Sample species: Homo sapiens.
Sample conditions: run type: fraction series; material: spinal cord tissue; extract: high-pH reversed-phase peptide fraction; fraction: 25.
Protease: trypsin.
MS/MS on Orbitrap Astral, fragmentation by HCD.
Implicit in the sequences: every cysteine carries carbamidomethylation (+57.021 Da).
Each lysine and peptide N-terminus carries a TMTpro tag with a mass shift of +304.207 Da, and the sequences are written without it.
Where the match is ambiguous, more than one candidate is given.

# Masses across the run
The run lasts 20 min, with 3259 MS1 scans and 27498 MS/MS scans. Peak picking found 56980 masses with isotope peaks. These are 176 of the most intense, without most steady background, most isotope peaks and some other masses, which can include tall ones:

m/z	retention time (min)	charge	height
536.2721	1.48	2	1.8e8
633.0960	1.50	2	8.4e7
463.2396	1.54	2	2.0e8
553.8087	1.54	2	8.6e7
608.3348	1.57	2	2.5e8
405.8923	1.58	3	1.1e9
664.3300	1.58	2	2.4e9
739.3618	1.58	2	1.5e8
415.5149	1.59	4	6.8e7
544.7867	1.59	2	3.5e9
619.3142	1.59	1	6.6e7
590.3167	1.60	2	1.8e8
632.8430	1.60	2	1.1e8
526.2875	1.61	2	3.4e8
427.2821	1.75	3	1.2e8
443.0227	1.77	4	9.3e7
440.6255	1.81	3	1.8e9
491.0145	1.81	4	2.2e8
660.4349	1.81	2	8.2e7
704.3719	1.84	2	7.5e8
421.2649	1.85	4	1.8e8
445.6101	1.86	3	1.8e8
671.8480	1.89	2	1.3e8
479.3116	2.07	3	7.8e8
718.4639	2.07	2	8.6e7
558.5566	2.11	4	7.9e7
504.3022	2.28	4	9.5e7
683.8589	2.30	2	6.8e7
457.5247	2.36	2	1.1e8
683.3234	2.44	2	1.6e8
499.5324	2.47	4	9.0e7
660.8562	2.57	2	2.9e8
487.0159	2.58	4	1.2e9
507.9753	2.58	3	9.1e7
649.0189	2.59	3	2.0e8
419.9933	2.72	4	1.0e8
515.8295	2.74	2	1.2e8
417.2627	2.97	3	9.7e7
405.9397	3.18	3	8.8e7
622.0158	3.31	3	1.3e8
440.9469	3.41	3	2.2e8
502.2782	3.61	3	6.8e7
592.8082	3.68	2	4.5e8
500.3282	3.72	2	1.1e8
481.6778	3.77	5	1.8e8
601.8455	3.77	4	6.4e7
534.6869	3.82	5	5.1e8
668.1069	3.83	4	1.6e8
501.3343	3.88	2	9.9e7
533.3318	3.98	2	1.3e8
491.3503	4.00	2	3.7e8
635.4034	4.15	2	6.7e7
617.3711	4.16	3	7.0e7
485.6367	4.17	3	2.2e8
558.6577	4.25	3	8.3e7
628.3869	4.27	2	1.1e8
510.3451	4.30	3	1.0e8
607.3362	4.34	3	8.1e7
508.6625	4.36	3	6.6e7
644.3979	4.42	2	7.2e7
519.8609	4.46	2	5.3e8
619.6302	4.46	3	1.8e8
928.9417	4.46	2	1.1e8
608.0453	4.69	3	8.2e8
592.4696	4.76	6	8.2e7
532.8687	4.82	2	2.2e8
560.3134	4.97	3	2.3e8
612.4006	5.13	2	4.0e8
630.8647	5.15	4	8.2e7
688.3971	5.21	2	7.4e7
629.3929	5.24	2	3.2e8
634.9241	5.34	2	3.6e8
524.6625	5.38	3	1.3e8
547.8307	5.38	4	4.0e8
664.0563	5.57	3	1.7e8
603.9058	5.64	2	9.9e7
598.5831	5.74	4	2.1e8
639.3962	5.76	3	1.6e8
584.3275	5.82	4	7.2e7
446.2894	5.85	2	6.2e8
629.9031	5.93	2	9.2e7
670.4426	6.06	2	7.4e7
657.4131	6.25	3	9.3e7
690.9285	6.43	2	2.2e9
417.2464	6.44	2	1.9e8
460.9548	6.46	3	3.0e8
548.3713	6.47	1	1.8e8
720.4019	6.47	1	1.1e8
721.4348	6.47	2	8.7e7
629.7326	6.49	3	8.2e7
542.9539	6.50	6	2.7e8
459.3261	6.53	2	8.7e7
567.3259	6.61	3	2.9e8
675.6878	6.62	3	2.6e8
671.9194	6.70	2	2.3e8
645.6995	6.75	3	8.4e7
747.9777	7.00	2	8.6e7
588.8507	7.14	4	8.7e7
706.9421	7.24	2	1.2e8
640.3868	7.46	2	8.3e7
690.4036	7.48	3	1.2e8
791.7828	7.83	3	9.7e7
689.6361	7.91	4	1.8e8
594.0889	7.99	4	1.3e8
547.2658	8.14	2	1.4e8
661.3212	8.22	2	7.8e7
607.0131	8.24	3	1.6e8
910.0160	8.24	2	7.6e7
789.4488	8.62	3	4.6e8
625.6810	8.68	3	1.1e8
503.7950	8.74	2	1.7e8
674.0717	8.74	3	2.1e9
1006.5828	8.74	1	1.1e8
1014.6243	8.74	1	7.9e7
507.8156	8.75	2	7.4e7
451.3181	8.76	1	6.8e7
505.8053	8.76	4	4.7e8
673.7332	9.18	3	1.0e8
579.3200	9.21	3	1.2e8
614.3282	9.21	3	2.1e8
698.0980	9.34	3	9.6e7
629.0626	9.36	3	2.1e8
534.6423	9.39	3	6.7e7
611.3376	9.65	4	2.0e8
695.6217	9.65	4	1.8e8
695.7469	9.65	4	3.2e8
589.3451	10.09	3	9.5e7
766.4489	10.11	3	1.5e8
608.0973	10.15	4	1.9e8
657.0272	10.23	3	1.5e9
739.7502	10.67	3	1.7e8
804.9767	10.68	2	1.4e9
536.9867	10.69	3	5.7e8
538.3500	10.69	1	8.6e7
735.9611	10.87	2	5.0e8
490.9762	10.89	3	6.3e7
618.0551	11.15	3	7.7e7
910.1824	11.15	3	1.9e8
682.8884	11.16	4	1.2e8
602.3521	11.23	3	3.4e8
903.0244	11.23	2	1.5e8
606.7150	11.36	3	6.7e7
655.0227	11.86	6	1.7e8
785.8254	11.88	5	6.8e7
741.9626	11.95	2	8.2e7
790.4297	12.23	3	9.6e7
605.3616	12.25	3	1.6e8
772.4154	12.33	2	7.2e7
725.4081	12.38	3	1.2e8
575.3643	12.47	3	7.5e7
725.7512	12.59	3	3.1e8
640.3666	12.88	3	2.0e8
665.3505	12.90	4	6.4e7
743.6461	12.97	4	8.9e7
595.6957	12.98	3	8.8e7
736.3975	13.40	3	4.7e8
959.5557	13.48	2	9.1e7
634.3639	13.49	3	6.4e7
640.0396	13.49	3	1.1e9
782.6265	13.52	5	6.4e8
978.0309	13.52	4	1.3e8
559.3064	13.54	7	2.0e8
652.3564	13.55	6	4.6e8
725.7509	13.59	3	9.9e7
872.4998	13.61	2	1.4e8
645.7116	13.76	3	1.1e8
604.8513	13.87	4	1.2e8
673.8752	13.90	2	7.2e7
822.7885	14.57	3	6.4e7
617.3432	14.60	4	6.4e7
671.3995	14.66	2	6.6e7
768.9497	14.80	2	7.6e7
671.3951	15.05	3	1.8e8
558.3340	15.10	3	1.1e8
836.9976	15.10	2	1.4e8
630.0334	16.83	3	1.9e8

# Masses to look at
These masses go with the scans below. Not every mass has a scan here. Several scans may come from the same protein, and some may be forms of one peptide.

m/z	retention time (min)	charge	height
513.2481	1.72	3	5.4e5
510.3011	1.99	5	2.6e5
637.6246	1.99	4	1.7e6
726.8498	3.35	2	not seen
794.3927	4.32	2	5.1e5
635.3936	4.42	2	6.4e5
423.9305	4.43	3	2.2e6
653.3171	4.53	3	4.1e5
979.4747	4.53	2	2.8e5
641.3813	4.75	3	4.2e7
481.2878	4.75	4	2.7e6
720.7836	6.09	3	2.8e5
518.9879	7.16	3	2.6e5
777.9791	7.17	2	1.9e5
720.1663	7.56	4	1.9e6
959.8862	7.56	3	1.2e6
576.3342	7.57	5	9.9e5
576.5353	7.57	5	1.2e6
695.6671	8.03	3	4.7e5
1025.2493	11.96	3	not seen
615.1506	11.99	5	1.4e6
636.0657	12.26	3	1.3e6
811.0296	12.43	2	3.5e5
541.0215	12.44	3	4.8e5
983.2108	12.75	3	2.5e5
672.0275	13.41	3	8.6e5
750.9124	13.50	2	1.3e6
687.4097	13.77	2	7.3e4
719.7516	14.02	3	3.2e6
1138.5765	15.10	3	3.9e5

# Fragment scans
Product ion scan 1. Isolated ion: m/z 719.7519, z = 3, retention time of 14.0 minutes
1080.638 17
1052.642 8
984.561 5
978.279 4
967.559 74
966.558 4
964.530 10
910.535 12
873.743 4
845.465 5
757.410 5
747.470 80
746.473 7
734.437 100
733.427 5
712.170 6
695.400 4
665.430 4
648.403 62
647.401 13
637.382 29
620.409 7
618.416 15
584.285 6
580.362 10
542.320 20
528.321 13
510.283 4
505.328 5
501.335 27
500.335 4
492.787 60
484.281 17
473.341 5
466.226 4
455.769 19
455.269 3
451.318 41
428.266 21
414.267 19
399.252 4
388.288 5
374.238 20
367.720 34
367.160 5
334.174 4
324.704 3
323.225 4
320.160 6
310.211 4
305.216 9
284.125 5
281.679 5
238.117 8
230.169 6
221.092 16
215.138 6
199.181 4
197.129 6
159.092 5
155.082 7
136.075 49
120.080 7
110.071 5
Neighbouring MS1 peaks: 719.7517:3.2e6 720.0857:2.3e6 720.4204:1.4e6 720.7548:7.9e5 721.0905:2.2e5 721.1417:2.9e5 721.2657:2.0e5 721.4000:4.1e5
Possible sequences:
#1 PVFVYGLLTEPGEK - 99%
From: Sortilin-related receptor (SORL1, Q92673)
Fragment assignments: [(120.080, "imm. F"), (136.075, "imm. Y"), (155.082, "internal PG"), (197.129, "internal LT-H2O"), (215.138, "internal LT"), (221.092, "internal YG"), (281.679, "y2-H2O++"), (284.125, "internal EPG"), (305.216, "intact tag"), (320.160, "internal VYG"), (334.174, "internal YGL"), (367.720, "y4++"), (451.318, "y1"), (473.341, "a2"), (501.335, "b2"), (580.362, "y2"), (620.409, "a3"), (637.382, "y3"), (648.403, "b3"), (734.437, "y4"), (747.470, "b4"), (845.465, "y5-H2O"), (910.535, "b5"), (964.530, "y6"), (967.559, "b6"), (1052.642, "a7"), (1080.638, "b7")]

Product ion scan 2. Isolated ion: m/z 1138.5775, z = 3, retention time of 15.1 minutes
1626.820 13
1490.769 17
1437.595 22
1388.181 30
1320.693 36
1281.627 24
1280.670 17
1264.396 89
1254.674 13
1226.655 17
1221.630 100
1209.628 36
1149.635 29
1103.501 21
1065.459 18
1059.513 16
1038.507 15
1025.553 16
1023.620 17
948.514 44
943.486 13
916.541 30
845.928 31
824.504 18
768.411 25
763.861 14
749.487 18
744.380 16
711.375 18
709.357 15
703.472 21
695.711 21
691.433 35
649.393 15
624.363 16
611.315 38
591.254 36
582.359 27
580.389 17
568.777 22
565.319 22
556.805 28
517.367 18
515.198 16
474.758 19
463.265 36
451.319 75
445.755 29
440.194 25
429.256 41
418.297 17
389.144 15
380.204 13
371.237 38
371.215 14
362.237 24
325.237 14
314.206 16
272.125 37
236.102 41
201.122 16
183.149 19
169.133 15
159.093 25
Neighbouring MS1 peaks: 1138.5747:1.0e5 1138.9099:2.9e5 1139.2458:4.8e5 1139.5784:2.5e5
Possible sequences:
#1 LVSSPCCIVTSTYGWTANMER[Deamidated]IMK - 35%
From: Heat shock protein HSP 90-beta (HSP90AB1, P08238), if the peptide is right
Fragment assignments: [(159.093, "imm. W"), (272.125, "internal SSP"), (314.206, "internal IVT"), (418.297, "b1"), (451.319, "y1"), (517.367, "b2"), (556.805, "y6++"), (582.359, "y2"), (691.433, "b4"), (948.514, "b6"), (1038.507, "y15-H2O++"), (1209.628, "y7-NH3"), (1221.630, "b8"), (1226.655, "y7"), (1280.670, "y8-NH3"), (1320.693, "b9"), (1490.769, "b11-H2O")]

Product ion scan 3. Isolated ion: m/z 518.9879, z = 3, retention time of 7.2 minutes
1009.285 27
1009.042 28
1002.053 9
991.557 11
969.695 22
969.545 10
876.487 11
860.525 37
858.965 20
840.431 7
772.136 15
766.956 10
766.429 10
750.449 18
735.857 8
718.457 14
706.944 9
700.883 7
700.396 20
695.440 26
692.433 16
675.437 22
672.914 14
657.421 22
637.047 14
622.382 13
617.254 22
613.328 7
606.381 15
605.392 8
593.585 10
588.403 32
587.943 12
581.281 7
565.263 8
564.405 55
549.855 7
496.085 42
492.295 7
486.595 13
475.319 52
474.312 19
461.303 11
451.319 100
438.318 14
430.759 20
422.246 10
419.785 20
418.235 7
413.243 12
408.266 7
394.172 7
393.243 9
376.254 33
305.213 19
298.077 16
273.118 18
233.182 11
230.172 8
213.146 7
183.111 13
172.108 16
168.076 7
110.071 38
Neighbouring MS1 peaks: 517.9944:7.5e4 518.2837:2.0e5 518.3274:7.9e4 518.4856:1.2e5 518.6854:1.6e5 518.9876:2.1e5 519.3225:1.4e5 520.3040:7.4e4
Possible sequences:
#1 AVISQGMLK - 99%
From: Cholesterol transporter ABCA5 (ABCA5, Q8WWZ7)
Fragment assignments: [(273.118, "internal SQG"), (305.213, "intact tag"), (376.254, "b1"), (451.319, "y1"), (475.319, "b2"), (564.405, "y2"), (588.403, "b3"), (657.421, "b4-H2O"), (675.437, "b4"), (695.440, "y3"), (860.525, "b6"), (991.557, "b7")]

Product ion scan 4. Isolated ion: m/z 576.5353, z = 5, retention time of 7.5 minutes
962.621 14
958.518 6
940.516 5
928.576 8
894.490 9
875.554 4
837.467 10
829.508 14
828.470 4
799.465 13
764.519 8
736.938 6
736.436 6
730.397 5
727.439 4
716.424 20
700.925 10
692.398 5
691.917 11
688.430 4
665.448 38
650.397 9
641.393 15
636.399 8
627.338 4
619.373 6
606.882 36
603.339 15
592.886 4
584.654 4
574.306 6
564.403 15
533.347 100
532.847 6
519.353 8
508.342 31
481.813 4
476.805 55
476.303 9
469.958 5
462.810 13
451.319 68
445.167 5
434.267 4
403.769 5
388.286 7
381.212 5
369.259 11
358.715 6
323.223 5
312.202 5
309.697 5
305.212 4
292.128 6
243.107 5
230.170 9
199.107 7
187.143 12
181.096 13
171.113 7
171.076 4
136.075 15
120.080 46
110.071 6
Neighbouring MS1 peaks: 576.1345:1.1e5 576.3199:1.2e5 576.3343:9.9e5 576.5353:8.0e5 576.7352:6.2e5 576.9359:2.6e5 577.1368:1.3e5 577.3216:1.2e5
Possible sequences:
#1 KSQIFSTASDNQPTVTIK via the M+1 peak - 99%
From: Endoplasmic reticulum chaperone BiP (HSPA5, P11021)
Fragment assignments: [(120.080, "imm. F"), (171.113, "internal PT-CO"), (181.096, "internal PT-H2O"), (199.107, "internal PT"), (243.107, "internal NQ"), (305.212, "intact tag"), (369.259, "b1++"), (403.769, "b2-H2O++"), (445.167, "internal SDNQ"), (451.319, "y1"), (476.805, "b3++"), (481.813, "y6++"), (533.347, "b4++"), (564.403, "y2"), (606.882, "b5++"), (641.393, "b6-H2O++"), (650.397, "b6++"), (665.448, "y3"), (691.917, "b7-H2O++"), (700.925, "b7++"), (727.439, "b8-H2O++"), (730.397, "y11-H2O++"), (736.436, "b8++"), (736.938, "b8++ iso1"), (764.519, "y4"), (828.470, "b10-H2O++"), (837.467, "b10++"), (894.490, "b11++"), (958.518, "b12++"), (962.621, "y6")]

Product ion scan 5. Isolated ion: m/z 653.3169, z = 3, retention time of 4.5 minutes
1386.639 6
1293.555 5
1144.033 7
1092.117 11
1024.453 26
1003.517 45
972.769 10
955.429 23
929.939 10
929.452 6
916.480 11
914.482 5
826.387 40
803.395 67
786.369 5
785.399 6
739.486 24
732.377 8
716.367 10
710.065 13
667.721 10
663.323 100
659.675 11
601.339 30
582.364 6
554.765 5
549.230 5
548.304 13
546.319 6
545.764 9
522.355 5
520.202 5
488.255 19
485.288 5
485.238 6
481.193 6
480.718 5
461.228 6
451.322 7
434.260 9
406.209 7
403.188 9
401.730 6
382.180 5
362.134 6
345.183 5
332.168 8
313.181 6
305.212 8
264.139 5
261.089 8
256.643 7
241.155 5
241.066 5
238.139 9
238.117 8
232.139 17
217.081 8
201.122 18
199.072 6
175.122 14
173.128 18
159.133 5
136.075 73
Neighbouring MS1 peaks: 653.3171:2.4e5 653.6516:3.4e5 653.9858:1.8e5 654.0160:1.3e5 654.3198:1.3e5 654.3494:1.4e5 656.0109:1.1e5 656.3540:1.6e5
Possible sequences:
#1 ENDYESISDLQQGR - 99%
From: Phosphoprotein associated with glycosphingolipid-enriched microdomains 1 (PAG1, Q9NWQ8)
Fragment assignments: [(136.075, "imm. Y"), (173.128, "internal SI-CO"), (199.072, "internal ES-H2O"), (201.122, "internal SI"), (217.081, "internal ES"), (232.139, "y2"), (305.212, "intact tag"), (434.260, "b1"), (488.255, "y4"), (548.304, "b2"), (601.339, "y5"), (663.323, "b3"), (716.367, "y6"), (786.369, "y7-NH3"), (803.395, "y7"), (826.387, "b4"), (916.480, "y8"), (955.429, "b5"), (1003.517, "y9"), (1024.453, "b6-H2O")]

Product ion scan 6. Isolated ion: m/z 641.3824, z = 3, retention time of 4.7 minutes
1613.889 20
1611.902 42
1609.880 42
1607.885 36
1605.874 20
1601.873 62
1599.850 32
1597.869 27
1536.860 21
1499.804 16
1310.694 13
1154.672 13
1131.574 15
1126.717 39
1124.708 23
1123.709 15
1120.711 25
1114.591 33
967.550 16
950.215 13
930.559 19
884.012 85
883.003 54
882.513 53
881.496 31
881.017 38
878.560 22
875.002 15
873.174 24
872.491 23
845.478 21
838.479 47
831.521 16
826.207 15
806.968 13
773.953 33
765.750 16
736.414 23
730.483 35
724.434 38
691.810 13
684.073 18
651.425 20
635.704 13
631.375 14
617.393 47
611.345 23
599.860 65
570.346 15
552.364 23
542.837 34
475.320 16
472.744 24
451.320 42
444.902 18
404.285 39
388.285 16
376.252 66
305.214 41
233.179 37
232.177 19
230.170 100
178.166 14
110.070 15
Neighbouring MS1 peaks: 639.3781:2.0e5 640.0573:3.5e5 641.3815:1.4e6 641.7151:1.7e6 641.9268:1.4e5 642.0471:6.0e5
Possible sequences:
#1 AKFENLCK - 99%
From: Heat shock protein HSP 90-beta (HSP90AB1, P08238) (or a close relative)
Fragment assignments: [(305.214, "intact tag"), (376.252, "b1"), (451.320, "y1"), (542.837, "b4++"), (599.860, "b5++"), (611.345, "y2"), (635.704, "prec-NH3+++"), (724.434, "y3"), (736.414, "b7++"), (773.953, "y7++"), (838.479, "y4"), (1114.591, "y6")]

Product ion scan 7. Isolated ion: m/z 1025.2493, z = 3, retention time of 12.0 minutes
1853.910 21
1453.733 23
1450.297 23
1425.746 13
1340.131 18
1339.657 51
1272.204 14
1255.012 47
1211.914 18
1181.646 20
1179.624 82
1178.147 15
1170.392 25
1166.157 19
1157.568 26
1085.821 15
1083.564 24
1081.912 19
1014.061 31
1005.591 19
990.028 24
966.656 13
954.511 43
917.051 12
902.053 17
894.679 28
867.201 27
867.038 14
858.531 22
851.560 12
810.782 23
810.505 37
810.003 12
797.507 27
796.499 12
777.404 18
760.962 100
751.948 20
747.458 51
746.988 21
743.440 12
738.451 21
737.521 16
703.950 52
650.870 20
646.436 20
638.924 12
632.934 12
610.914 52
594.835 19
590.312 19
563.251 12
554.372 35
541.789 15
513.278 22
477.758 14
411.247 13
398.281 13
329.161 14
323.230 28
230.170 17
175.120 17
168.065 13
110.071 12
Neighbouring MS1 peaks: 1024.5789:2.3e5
Possible sequences:
#1 KGTVLLADNVICPGAPDFLAHVR via the M+2 peak - 99%
From: Catechol O-methyltransferase (COMT, P21964)
Fragment assignments: [(110.071, "imm. H"), (175.120, "y1"), (411.247, "y3"), (477.758, "y8++"), (513.278, "y9++"), (541.789, "y10++"), (554.372, "b5++"), (590.312, "y11++"), (610.914, "b6++"), (646.436, "b7++"), (703.950, "b8++"), (737.521, "b1"), (751.948, "b9-H2O++"), (760.962, "b9++"), (810.505, "b10++"), (858.531, "b11-NH3++"), (867.038, "b11++"), (954.511, "y8"), (1179.624, "y11"), (1339.657, "y12")]

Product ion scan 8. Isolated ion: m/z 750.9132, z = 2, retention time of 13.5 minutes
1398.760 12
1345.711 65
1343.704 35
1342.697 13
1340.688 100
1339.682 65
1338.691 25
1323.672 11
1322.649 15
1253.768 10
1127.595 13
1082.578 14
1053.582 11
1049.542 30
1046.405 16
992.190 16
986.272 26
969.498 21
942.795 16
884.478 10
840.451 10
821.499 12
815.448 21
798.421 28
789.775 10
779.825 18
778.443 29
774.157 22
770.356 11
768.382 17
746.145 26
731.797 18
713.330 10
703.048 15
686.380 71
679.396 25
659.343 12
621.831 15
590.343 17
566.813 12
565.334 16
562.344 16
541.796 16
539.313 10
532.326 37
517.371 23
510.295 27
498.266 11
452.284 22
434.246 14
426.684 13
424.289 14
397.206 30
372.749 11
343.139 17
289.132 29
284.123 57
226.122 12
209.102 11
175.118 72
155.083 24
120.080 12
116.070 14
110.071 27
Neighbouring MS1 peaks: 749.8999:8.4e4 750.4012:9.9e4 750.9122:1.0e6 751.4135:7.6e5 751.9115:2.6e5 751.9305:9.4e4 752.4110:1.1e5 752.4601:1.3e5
Possible sequences:
#1 FSFPGELLMR - 99%
From: Excitatory amino acid transporter 1 (SLC1A3, P43003) (or a close relative)
Fragment assignments: [(120.080, "imm. F"), (175.118, "y1"), (284.123, "internal PGE"), (289.132, "y2-NH3"), (397.206, "internal PGEL"), (424.289, "a1"), (452.284, "b1"), (532.326, "y4"), (539.313, "b2"), (686.380, "b3"), (798.421, "y7-NH3"), (815.448, "y7"), (840.451, "b5"), (969.498, "b6"), (1049.542, "y9"), (1082.578, "b7")]

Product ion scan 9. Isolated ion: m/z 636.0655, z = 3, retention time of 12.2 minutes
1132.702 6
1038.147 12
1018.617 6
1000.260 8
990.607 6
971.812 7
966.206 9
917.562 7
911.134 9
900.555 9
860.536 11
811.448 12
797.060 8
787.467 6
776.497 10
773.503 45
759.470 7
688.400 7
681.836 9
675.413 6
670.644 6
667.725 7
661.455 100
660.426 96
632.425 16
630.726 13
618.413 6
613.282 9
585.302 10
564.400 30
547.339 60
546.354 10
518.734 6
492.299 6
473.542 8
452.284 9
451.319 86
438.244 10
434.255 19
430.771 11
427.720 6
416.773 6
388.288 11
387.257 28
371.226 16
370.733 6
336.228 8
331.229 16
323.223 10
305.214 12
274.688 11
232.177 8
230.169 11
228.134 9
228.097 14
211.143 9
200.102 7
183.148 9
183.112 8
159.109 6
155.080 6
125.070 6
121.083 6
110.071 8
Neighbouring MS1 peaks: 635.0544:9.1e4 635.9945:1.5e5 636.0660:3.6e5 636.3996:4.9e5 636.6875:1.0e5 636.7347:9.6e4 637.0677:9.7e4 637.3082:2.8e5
Possible sequences:
#1 ELILSGTLNPIK - 99%
From: Protein prenyltransferase alpha subunit repeat-containing protein 1 (PTAR1, Q7Z6K3)
Fragment assignments: [(183.148, "internal PI-CO"), (211.143, "internal PI"), (228.134, "internal LN"), (305.214, "intact tag"), (331.229, "y3++"), (371.226, "internal ILSG"), (434.255, "b1"), (451.319, "y1"), (547.339, "b2"), (564.400, "y2"), (632.425, "a3"), (660.426, "b3"), (661.455, "y3"), (773.503, "b4"), (860.536, "b5"), (917.562, "b6"), (990.607, "a7"), (1018.617, "b7")]

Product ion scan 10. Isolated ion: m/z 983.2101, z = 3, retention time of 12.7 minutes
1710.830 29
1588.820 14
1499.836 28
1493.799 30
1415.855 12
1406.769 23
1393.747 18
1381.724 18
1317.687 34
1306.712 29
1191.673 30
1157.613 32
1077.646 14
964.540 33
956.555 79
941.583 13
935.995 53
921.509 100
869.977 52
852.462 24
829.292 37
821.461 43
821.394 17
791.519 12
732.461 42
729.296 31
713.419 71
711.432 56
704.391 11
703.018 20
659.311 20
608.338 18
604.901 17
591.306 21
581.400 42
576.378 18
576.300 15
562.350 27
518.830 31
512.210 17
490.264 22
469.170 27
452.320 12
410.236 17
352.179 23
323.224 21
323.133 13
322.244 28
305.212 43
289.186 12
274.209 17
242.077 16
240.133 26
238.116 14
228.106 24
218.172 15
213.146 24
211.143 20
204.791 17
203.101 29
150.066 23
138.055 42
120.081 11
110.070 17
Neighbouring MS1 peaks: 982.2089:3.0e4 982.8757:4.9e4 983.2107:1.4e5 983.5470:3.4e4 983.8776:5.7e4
Possible sequences:
#1 KIADSIGCSTNNILFLTDVTR via the M+1 peak - 99%
From: Enolase-phosphatase E1 (ENOPH1, Q9UHY7)
Fragment assignments: [(120.081, "imm. F"), (305.212, "intact tag"), (452.320, "b3-H2O++"), (490.264, "y4"), (518.830, "b4++"), (562.350, "b5++"), (591.306, "y5"), (704.391, "y6"), (821.461, "b10++"), (869.977, "b11-NH3++"), (964.540, "y8"), (1077.646, "y9"), (1191.673, "y10"), (1406.769, "y12"), (1493.799, "y13"), (1710.830, "y15")]

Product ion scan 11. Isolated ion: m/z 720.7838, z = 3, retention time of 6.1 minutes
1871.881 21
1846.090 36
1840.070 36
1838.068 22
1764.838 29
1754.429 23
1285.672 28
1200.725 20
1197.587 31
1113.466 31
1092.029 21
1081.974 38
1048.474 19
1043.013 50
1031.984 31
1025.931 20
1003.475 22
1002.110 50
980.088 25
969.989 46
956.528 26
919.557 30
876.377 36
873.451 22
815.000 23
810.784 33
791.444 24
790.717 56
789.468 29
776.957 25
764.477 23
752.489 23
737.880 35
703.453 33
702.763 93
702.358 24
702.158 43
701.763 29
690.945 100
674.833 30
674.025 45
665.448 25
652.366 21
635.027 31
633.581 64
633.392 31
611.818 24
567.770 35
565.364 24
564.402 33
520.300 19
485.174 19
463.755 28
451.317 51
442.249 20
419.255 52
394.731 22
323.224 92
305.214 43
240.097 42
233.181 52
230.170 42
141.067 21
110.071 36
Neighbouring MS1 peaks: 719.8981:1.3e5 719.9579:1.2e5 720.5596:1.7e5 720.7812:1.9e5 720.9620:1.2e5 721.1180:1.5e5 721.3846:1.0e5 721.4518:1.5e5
Possible sequences:
#1 NLTIKTESTLK - 90%
From: Fatty acid-binding protein 5 (FABP5, Q01469) (or a close relative)
Fragment assignments: [(305.214, "intact tag"), (419.255, "b1"), (451.317, "y1"), (564.402, "y2"), (633.392, "b3"), (665.448, "y3"), (752.489, "y4"), (764.477, "y8++"), (815.000, "y9++")]

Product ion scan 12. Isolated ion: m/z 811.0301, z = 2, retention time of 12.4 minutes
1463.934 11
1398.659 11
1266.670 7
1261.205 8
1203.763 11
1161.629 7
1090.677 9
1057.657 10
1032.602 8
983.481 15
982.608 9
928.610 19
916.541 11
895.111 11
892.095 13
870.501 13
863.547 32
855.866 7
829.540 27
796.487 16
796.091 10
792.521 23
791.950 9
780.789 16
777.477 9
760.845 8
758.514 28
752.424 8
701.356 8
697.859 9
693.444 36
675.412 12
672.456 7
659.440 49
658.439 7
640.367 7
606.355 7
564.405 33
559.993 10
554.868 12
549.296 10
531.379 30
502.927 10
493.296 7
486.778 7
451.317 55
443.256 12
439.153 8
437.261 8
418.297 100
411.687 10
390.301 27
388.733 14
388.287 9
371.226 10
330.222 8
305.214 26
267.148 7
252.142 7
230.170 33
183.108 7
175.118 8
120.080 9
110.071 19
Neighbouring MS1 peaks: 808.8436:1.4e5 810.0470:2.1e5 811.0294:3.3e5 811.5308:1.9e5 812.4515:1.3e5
Possible sequences:
#1 IIQVAVELK - 99%
From: Breast cancer anti-estrogen resistance protein 3 (BCAR3, O75815)
Fragment assignments: [(305.214, "intact tag"), (390.301, "a1"), (418.297, "b1"), (451.317, "y1"), (531.379, "b2"), (564.405, "y2"), (659.440, "b3"), (693.444, "y3"), (758.514, "b4"), (792.521, "y4"), (829.540, "b5"), (863.547, "y5"), (928.610, "b6"), (1057.657, "b7"), (1090.677, "y7"), (1203.763, "y8")]

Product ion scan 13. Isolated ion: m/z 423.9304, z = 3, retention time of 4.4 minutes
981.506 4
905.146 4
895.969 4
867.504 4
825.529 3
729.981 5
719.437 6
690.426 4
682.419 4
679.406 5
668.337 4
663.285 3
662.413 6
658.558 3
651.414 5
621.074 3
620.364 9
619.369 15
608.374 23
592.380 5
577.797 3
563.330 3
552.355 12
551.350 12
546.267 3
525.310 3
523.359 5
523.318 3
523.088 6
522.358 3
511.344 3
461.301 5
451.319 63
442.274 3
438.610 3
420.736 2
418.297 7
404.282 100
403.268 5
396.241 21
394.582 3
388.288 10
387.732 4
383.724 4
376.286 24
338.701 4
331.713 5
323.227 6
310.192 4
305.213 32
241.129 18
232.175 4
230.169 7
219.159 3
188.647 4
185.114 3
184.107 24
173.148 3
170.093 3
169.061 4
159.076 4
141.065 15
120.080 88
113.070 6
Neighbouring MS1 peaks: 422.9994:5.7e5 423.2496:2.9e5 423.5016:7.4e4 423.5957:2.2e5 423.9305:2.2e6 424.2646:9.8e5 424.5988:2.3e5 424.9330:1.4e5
Possible sequences:
#1 VFGAS[Dehydrated]AK - 90%
From: Glycogenin-1 (GYG1, P46976)
Fragment assignments: [(113.070, "internal AS[Dehydrated]-CO"), (120.080, "imm. F"), (141.065, "internal AS[Dehydrated]"), (305.213, "intact tag"), (331.713, "y4++"), (376.286, "a1"), (404.282, "b1"), (451.319, "y1"), (522.358, "y2"), (523.359, "a2"), (551.350, "b2"), (608.374, "b3"), (651.414, "a4"), (662.413, "y4"), (679.406, "b4"), (719.437, "y5")]

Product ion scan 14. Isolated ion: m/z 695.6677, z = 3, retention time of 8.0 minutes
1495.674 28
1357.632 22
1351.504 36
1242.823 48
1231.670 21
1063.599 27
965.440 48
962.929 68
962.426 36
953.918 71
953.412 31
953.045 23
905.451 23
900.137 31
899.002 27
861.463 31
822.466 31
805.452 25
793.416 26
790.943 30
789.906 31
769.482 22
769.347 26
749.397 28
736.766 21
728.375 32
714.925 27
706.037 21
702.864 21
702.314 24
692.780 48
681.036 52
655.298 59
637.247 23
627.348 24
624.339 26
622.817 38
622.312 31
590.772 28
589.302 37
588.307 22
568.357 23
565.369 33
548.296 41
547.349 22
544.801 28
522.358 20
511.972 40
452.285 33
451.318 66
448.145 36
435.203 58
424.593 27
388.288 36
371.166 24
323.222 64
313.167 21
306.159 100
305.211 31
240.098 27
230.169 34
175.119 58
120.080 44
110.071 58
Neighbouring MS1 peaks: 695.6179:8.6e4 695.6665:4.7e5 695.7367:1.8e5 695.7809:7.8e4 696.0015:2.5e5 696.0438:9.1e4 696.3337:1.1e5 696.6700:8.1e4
Possible sequences:
#1 NEIDELRTEMDEMR - 99%
From: Microtubule cross-linking factor 3 (MTCL3, Q5TF21)
Fragment assignments: [(175.119, "y1"), (305.211, "intact tag"), (306.159, "y2"), (435.203, "y3"), (548.296, "b2"), (590.772, "y9++"), (655.298, "y10++"), (702.864, "b9++"), (769.347, "y12++"), (905.451, "b5")]

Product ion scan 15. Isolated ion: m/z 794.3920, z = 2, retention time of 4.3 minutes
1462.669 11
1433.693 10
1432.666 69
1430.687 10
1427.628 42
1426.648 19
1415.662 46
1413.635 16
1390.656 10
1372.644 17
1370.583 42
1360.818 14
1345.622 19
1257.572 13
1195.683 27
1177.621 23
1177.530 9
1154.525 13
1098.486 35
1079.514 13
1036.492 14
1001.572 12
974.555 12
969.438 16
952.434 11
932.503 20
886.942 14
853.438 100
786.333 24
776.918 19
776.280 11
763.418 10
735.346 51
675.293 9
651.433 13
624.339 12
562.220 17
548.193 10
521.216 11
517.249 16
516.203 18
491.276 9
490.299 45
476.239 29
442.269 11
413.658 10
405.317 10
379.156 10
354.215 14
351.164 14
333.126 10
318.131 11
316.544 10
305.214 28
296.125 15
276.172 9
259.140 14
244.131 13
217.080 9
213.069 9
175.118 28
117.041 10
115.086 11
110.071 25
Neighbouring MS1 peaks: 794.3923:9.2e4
Possible sequences:
#1 EGEDFSETLTR - 99%
From: Endoplasmic reticulum chaperone BiP (HSPA5, P11021)
Fragment assignments: [(175.118, "y1"), (259.140, "y2-NH3"), (305.214, "intact tag"), (490.299, "y4"), (491.276, "b2"), (735.346, "b4"), (853.438, "y7"), (969.438, "b6"), (1098.486, "b7"), (1154.525, "y10")]

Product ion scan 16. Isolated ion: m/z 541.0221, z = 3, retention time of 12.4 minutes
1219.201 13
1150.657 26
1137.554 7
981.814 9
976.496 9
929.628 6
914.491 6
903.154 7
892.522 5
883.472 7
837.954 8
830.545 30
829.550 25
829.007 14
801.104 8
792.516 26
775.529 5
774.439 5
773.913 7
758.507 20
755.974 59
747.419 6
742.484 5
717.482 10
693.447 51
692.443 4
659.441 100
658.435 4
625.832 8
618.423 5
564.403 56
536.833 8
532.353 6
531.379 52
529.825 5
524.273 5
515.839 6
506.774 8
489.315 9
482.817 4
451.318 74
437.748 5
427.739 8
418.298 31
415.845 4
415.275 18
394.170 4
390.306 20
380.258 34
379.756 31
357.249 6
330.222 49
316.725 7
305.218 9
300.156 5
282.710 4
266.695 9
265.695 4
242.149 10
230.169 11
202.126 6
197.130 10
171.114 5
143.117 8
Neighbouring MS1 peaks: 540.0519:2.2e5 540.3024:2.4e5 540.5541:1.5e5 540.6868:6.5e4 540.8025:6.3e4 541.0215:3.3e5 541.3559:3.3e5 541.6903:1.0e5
The same neutral mass as scan 12, in a different charge state and at about the same time. Shared peaks include scan 12's b2, b3, b4, b5, y1, y2, y3 and y4.
Possible sequences:
#1 IIQVAVELK - 99%
From: Breast cancer anti-estrogen resistance protein 3 (BCAR3, O75815)
Fragment assignments: [(143.117, "internal VA-CO"), (171.114, "internal VA"), (242.149, "internal IQ"), (282.710, "y2++"), (300.156, "internal AVE"), (390.306, "a1"), (418.298, "b1"), (451.318, "y1"), (531.379, "b2"), (536.833, "y7-H2O++"), (564.403, "y2"), (659.441, "b3"), (693.447, "y3"), (758.507, "b4"), (792.516, "y4"), (829.550, "b5")]

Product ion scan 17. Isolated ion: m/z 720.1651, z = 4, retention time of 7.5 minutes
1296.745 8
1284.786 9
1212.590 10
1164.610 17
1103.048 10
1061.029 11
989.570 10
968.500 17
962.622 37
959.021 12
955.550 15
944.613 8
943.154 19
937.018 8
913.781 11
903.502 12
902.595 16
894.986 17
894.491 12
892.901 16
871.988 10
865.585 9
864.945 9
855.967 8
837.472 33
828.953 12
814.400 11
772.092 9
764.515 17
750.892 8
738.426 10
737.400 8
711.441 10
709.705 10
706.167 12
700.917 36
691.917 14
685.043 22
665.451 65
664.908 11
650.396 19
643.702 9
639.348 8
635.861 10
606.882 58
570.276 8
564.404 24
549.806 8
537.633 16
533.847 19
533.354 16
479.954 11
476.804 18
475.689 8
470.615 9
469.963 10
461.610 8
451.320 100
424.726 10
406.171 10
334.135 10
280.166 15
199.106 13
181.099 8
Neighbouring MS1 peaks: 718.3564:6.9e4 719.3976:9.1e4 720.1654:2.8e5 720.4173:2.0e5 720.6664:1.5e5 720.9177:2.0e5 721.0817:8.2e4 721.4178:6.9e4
Possible sequences:
#1 KSQIFSTASDNQPTVTIK - 99%
From: Endoplasmic reticulum chaperone BiP (HSPA5, P11021)
Fragment assignments: [(181.099, "internal PT-H2O"), (199.106, "internal PT"), (451.320, "y1"), (476.804, "b3++"), (533.354, "b4++"), (564.404, "y2"), (606.882, "b5++"), (650.396, "b6++"), (665.451, "y3"), (691.917, "b7-H2O++"), (700.917, "b7++"), (764.515, "y4"), (828.953, "b10-NH3++"), (837.472, "b10++"), (894.491, "b11++"), (894.986, "b11++ iso1"), (944.613, "y6-H2O"), (962.622, "y6")]

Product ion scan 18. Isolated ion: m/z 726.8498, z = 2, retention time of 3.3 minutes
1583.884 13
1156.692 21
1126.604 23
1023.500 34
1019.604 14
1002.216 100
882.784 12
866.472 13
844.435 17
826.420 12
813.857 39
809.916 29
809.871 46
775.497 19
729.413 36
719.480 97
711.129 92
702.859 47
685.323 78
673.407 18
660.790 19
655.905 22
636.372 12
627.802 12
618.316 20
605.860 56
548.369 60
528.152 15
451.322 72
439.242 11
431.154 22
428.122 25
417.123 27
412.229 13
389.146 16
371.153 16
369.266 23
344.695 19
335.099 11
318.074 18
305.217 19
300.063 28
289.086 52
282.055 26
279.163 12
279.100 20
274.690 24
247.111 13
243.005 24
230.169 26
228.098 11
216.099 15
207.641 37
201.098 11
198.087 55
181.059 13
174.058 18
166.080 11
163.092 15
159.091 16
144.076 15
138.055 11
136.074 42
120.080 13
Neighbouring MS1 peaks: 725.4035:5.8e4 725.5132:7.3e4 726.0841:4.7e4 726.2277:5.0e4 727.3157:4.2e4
Possible sequences: unidentified

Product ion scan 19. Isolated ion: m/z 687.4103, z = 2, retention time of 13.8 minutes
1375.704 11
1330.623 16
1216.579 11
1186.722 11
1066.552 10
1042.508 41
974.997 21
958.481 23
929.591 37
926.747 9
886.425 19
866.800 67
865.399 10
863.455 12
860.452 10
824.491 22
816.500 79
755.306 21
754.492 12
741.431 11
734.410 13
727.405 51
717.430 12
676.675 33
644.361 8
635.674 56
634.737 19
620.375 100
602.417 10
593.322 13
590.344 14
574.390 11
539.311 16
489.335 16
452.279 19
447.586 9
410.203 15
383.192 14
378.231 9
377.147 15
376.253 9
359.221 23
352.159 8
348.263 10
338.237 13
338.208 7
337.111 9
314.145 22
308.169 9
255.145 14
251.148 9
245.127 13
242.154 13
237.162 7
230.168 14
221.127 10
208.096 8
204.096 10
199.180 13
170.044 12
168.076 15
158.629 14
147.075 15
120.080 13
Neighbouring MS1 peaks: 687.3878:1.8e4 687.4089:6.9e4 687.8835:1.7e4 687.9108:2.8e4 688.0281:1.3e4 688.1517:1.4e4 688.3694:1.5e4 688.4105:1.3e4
Possible sequences:
#1 ALMPVLLQGQ - 99%
From: Phosphatidylserine lipase ABHD16A (ABHD16A, O95870)
Fragment assignments: [(147.075, "y1"), (204.096, "y2"), (314.145, "y3-H2O"), (348.263, "a1"), (376.253, "b1"), (489.335, "b2"), (620.375, "b3"), (717.430, "b4"), (816.500, "b5"), (929.591, "b6")]

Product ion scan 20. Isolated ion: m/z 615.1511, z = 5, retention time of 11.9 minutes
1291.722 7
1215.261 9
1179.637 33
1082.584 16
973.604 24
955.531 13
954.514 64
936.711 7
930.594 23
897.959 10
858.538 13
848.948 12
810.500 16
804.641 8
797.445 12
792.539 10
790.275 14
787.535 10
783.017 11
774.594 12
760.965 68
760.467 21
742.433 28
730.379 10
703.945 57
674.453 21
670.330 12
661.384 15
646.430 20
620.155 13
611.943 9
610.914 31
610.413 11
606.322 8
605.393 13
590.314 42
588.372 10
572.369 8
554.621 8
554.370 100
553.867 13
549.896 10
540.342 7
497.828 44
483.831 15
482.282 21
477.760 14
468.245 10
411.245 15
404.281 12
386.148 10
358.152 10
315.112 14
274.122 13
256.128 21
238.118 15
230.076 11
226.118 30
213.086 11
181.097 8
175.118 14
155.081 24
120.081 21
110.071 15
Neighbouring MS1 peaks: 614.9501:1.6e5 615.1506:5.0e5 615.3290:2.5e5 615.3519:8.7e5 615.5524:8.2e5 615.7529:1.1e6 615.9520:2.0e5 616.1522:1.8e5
Possible sequences:
#1 KGTVLLADNVICPGAPDFLAHVR - 99%
From: Catechol O-methyltransferase (COMT, P21964)
Fragment assignments: [(110.071, "imm. H"), (120.081, "imm. F"), (155.081, "internal PG"), (175.118, "y1"), (213.086, "internal PD"), (226.118, "internal PGA"), (230.076, "internal DN"), (274.122, "internal IC"), (315.112, "internal CPG"), (386.148, "internal CPGA"), (411.245, "y3"), (477.760, "y8++"), (482.282, "y4"), (497.828, "b4++"), (554.370, "b5++"), (590.314, "y11++"), (610.914, "b6++"), (646.430, "b7++"), (670.330, "y12++"), (703.945, "b8++"), (742.433, "y6"), (760.965, "b9++"), (810.500, "b10++"), (954.514, "y8")]

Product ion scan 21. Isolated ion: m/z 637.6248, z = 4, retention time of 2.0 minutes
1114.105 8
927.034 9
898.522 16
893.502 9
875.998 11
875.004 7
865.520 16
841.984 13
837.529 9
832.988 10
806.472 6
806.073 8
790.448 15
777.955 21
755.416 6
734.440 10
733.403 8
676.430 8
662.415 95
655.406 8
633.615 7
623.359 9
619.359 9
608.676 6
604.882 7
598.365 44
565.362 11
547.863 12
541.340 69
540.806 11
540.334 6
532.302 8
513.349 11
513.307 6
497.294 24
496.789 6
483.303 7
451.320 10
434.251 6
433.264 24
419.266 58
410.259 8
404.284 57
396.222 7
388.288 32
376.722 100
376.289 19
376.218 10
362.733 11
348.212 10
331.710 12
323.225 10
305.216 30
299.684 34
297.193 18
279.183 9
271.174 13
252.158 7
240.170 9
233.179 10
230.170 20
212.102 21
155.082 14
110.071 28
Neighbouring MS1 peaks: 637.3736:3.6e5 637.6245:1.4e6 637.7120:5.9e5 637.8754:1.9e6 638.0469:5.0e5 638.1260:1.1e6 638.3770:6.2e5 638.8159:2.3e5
Possible sequences:
#1 VHGPGIQSGTTNKPNK - 99%
From: Filamin-A (FLNA, P21333)
Fragment assignments: [(110.071, "imm. H"), (155.082, "internal GP"), (212.102, "internal PN"), (271.174, "b2++"), (299.684, "b3++"), (305.216, "intact tag"), (331.710, "y3++"), (348.212, "b4++"), (376.289, "a1"), (376.722, "b5++"), (396.222, "internal PGIQ"), (404.284, "b1"), (433.264, "b6++"), (451.320, "y1"), (497.294, "b7++"), (513.349, "a2"), (532.302, "b8-NH3++"), (540.806, "b8++"), (541.340, "b2"), (547.863, "y4++"), (565.362, "y2"), (598.365, "b3"), (604.882, "y5++"), (655.406, "y6++"), (662.415, "y3"), (734.440, "y8++"), (777.955, "y9++"), (832.988, "y10-H2O++"), (837.529, "a6"), (841.984, "y10++"), (865.520, "b6"), (898.522, "y11++"), (927.034, "y12++")]

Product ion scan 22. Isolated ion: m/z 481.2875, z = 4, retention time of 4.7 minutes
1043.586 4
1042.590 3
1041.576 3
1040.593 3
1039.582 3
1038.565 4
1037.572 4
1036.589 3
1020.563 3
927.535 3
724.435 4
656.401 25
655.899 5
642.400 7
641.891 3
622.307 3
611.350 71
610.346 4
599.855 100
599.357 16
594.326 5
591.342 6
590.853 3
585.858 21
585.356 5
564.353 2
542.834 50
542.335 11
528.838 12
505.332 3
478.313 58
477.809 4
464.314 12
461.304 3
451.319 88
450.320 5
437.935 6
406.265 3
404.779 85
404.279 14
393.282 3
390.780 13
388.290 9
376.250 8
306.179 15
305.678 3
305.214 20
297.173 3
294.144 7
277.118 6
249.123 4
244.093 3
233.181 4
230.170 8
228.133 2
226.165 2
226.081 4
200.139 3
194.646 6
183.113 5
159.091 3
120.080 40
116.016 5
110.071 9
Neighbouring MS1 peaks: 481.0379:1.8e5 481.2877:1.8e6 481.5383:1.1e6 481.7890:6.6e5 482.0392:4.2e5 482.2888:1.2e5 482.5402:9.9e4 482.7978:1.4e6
The same neutral mass as scan 6, in a different charge state and at about the same time. Shared peaks include that scan's b1, b4++, b5++, y1, y2 and y3.
Possible sequences:
#1 AKFENLCK - 99%
From: Heat shock protein HSP 90-beta (HSP90AB1, P08238) (or a close relative)
Fragment assignments: [(120.080, "imm. F"), (200.139, "internal NL-CO"), (226.081, "internal EN-H2O"), (226.165, "y1++"), (228.133, "internal NL"), (244.093, "internal EN"), (249.123, "internal FE-CO"), (277.118, "internal FE"), (305.214, "intact tag"), (306.179, "y2++"), (376.250, "b1"), (404.779, "b2++"), (451.319, "y1"), (478.313, "b3++"), (542.834, "b4++"), (590.853, "b5-H2O++"), (591.342, "b5-NH3++"), (594.326, "y2-NH3"), (599.855, "b5++"), (611.350, "y2"), (656.401, "b6++"), (724.435, "y3")]

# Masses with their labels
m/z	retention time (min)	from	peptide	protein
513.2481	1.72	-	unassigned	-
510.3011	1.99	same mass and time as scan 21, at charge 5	VHGPGIQSGTTNKPNK	FLNA
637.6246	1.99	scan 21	VHGPGIQSGTTNKPNK	FLNA
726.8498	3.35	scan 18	unassigned	-
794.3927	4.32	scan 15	EGEDFSETLTR	HSPA5
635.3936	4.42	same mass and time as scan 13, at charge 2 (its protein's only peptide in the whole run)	VFGAS[Dehydrated]AK	GYG1 (rests on one peptide)
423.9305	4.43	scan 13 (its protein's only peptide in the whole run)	VFGAS[Dehydrated]AK	GYG1 (rests on one peptide)
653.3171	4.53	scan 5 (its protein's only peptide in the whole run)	ENDYESISDLQQGR	PAG1 (rests on one peptide)
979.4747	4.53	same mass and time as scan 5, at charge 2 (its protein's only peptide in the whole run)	ENDYESISDLQQGR	PAG1 (rests on one peptide)
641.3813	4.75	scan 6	AKFENLCK	HSP90AB1 (or a close relative)
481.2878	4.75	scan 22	AKFENLCK	HSP90AB1 (or a close relative)
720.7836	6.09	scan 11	NLTIKTESTLK	FABP5 (or a close relative)
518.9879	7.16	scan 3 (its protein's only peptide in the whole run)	AVISQGMLK	ABCA5 (rests on one peptide)
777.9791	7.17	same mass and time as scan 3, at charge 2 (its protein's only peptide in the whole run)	AVISQGMLK	ABCA5 (rests on one peptide)
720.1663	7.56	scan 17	KSQIFSTASDNQPTVTIK	HSPA5
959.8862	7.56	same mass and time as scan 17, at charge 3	KSQIFSTASDNQPTVTIK	HSPA5
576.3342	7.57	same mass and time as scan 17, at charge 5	KSQIFSTASDNQPTVTIK	HSPA5
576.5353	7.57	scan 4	KSQIFSTASDNQPTVTIK via the M+1 peak	HSPA5
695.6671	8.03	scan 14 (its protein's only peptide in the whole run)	NEIDELRTEMDEMR	MTCL3 (rests on one peptide)
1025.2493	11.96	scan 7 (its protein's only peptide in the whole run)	KGTVLLADNVICPGAPDFLAHVR via the M+2 peak	COMT (rests on one peptide)
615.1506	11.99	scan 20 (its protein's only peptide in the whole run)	KGTVLLADNVICPGAPDFLAHVR	COMT (rests on one peptide)
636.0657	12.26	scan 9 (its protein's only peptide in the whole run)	ELILSGTLNPIK	PTAR1 (rests on one peptide)
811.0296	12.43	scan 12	IIQVAVELK	BCAR3
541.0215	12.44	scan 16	IIQVAVELK	BCAR3
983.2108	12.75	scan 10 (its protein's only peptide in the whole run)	KIADSIGCSTNNILFLTDVTR via the M+1 peak	ENOPH1 (rests on one peptide)
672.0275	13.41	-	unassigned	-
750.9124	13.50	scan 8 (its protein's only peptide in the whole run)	FSFPGELLMR	SLC1A3 (or a close relative) (rests on one peptide)
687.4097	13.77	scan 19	ALMPVLLQGQ	ABHD16A
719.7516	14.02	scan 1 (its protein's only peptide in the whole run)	PVFVYGLLTEPGEK	SORL1 (rests on one peptide)
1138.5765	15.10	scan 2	LVSSPCCIVTSTYGWTANMER[Deamidated]IMK (only a guess)	HSP90AB1, if the peptide is right

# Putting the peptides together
- Scans 4, 15 and 17: 2 peptides of Endoplasmic reticulum chaperone BiP (HSPA5, P11021). These scans cover residues 314-324 and 447-464 of its 654 residues.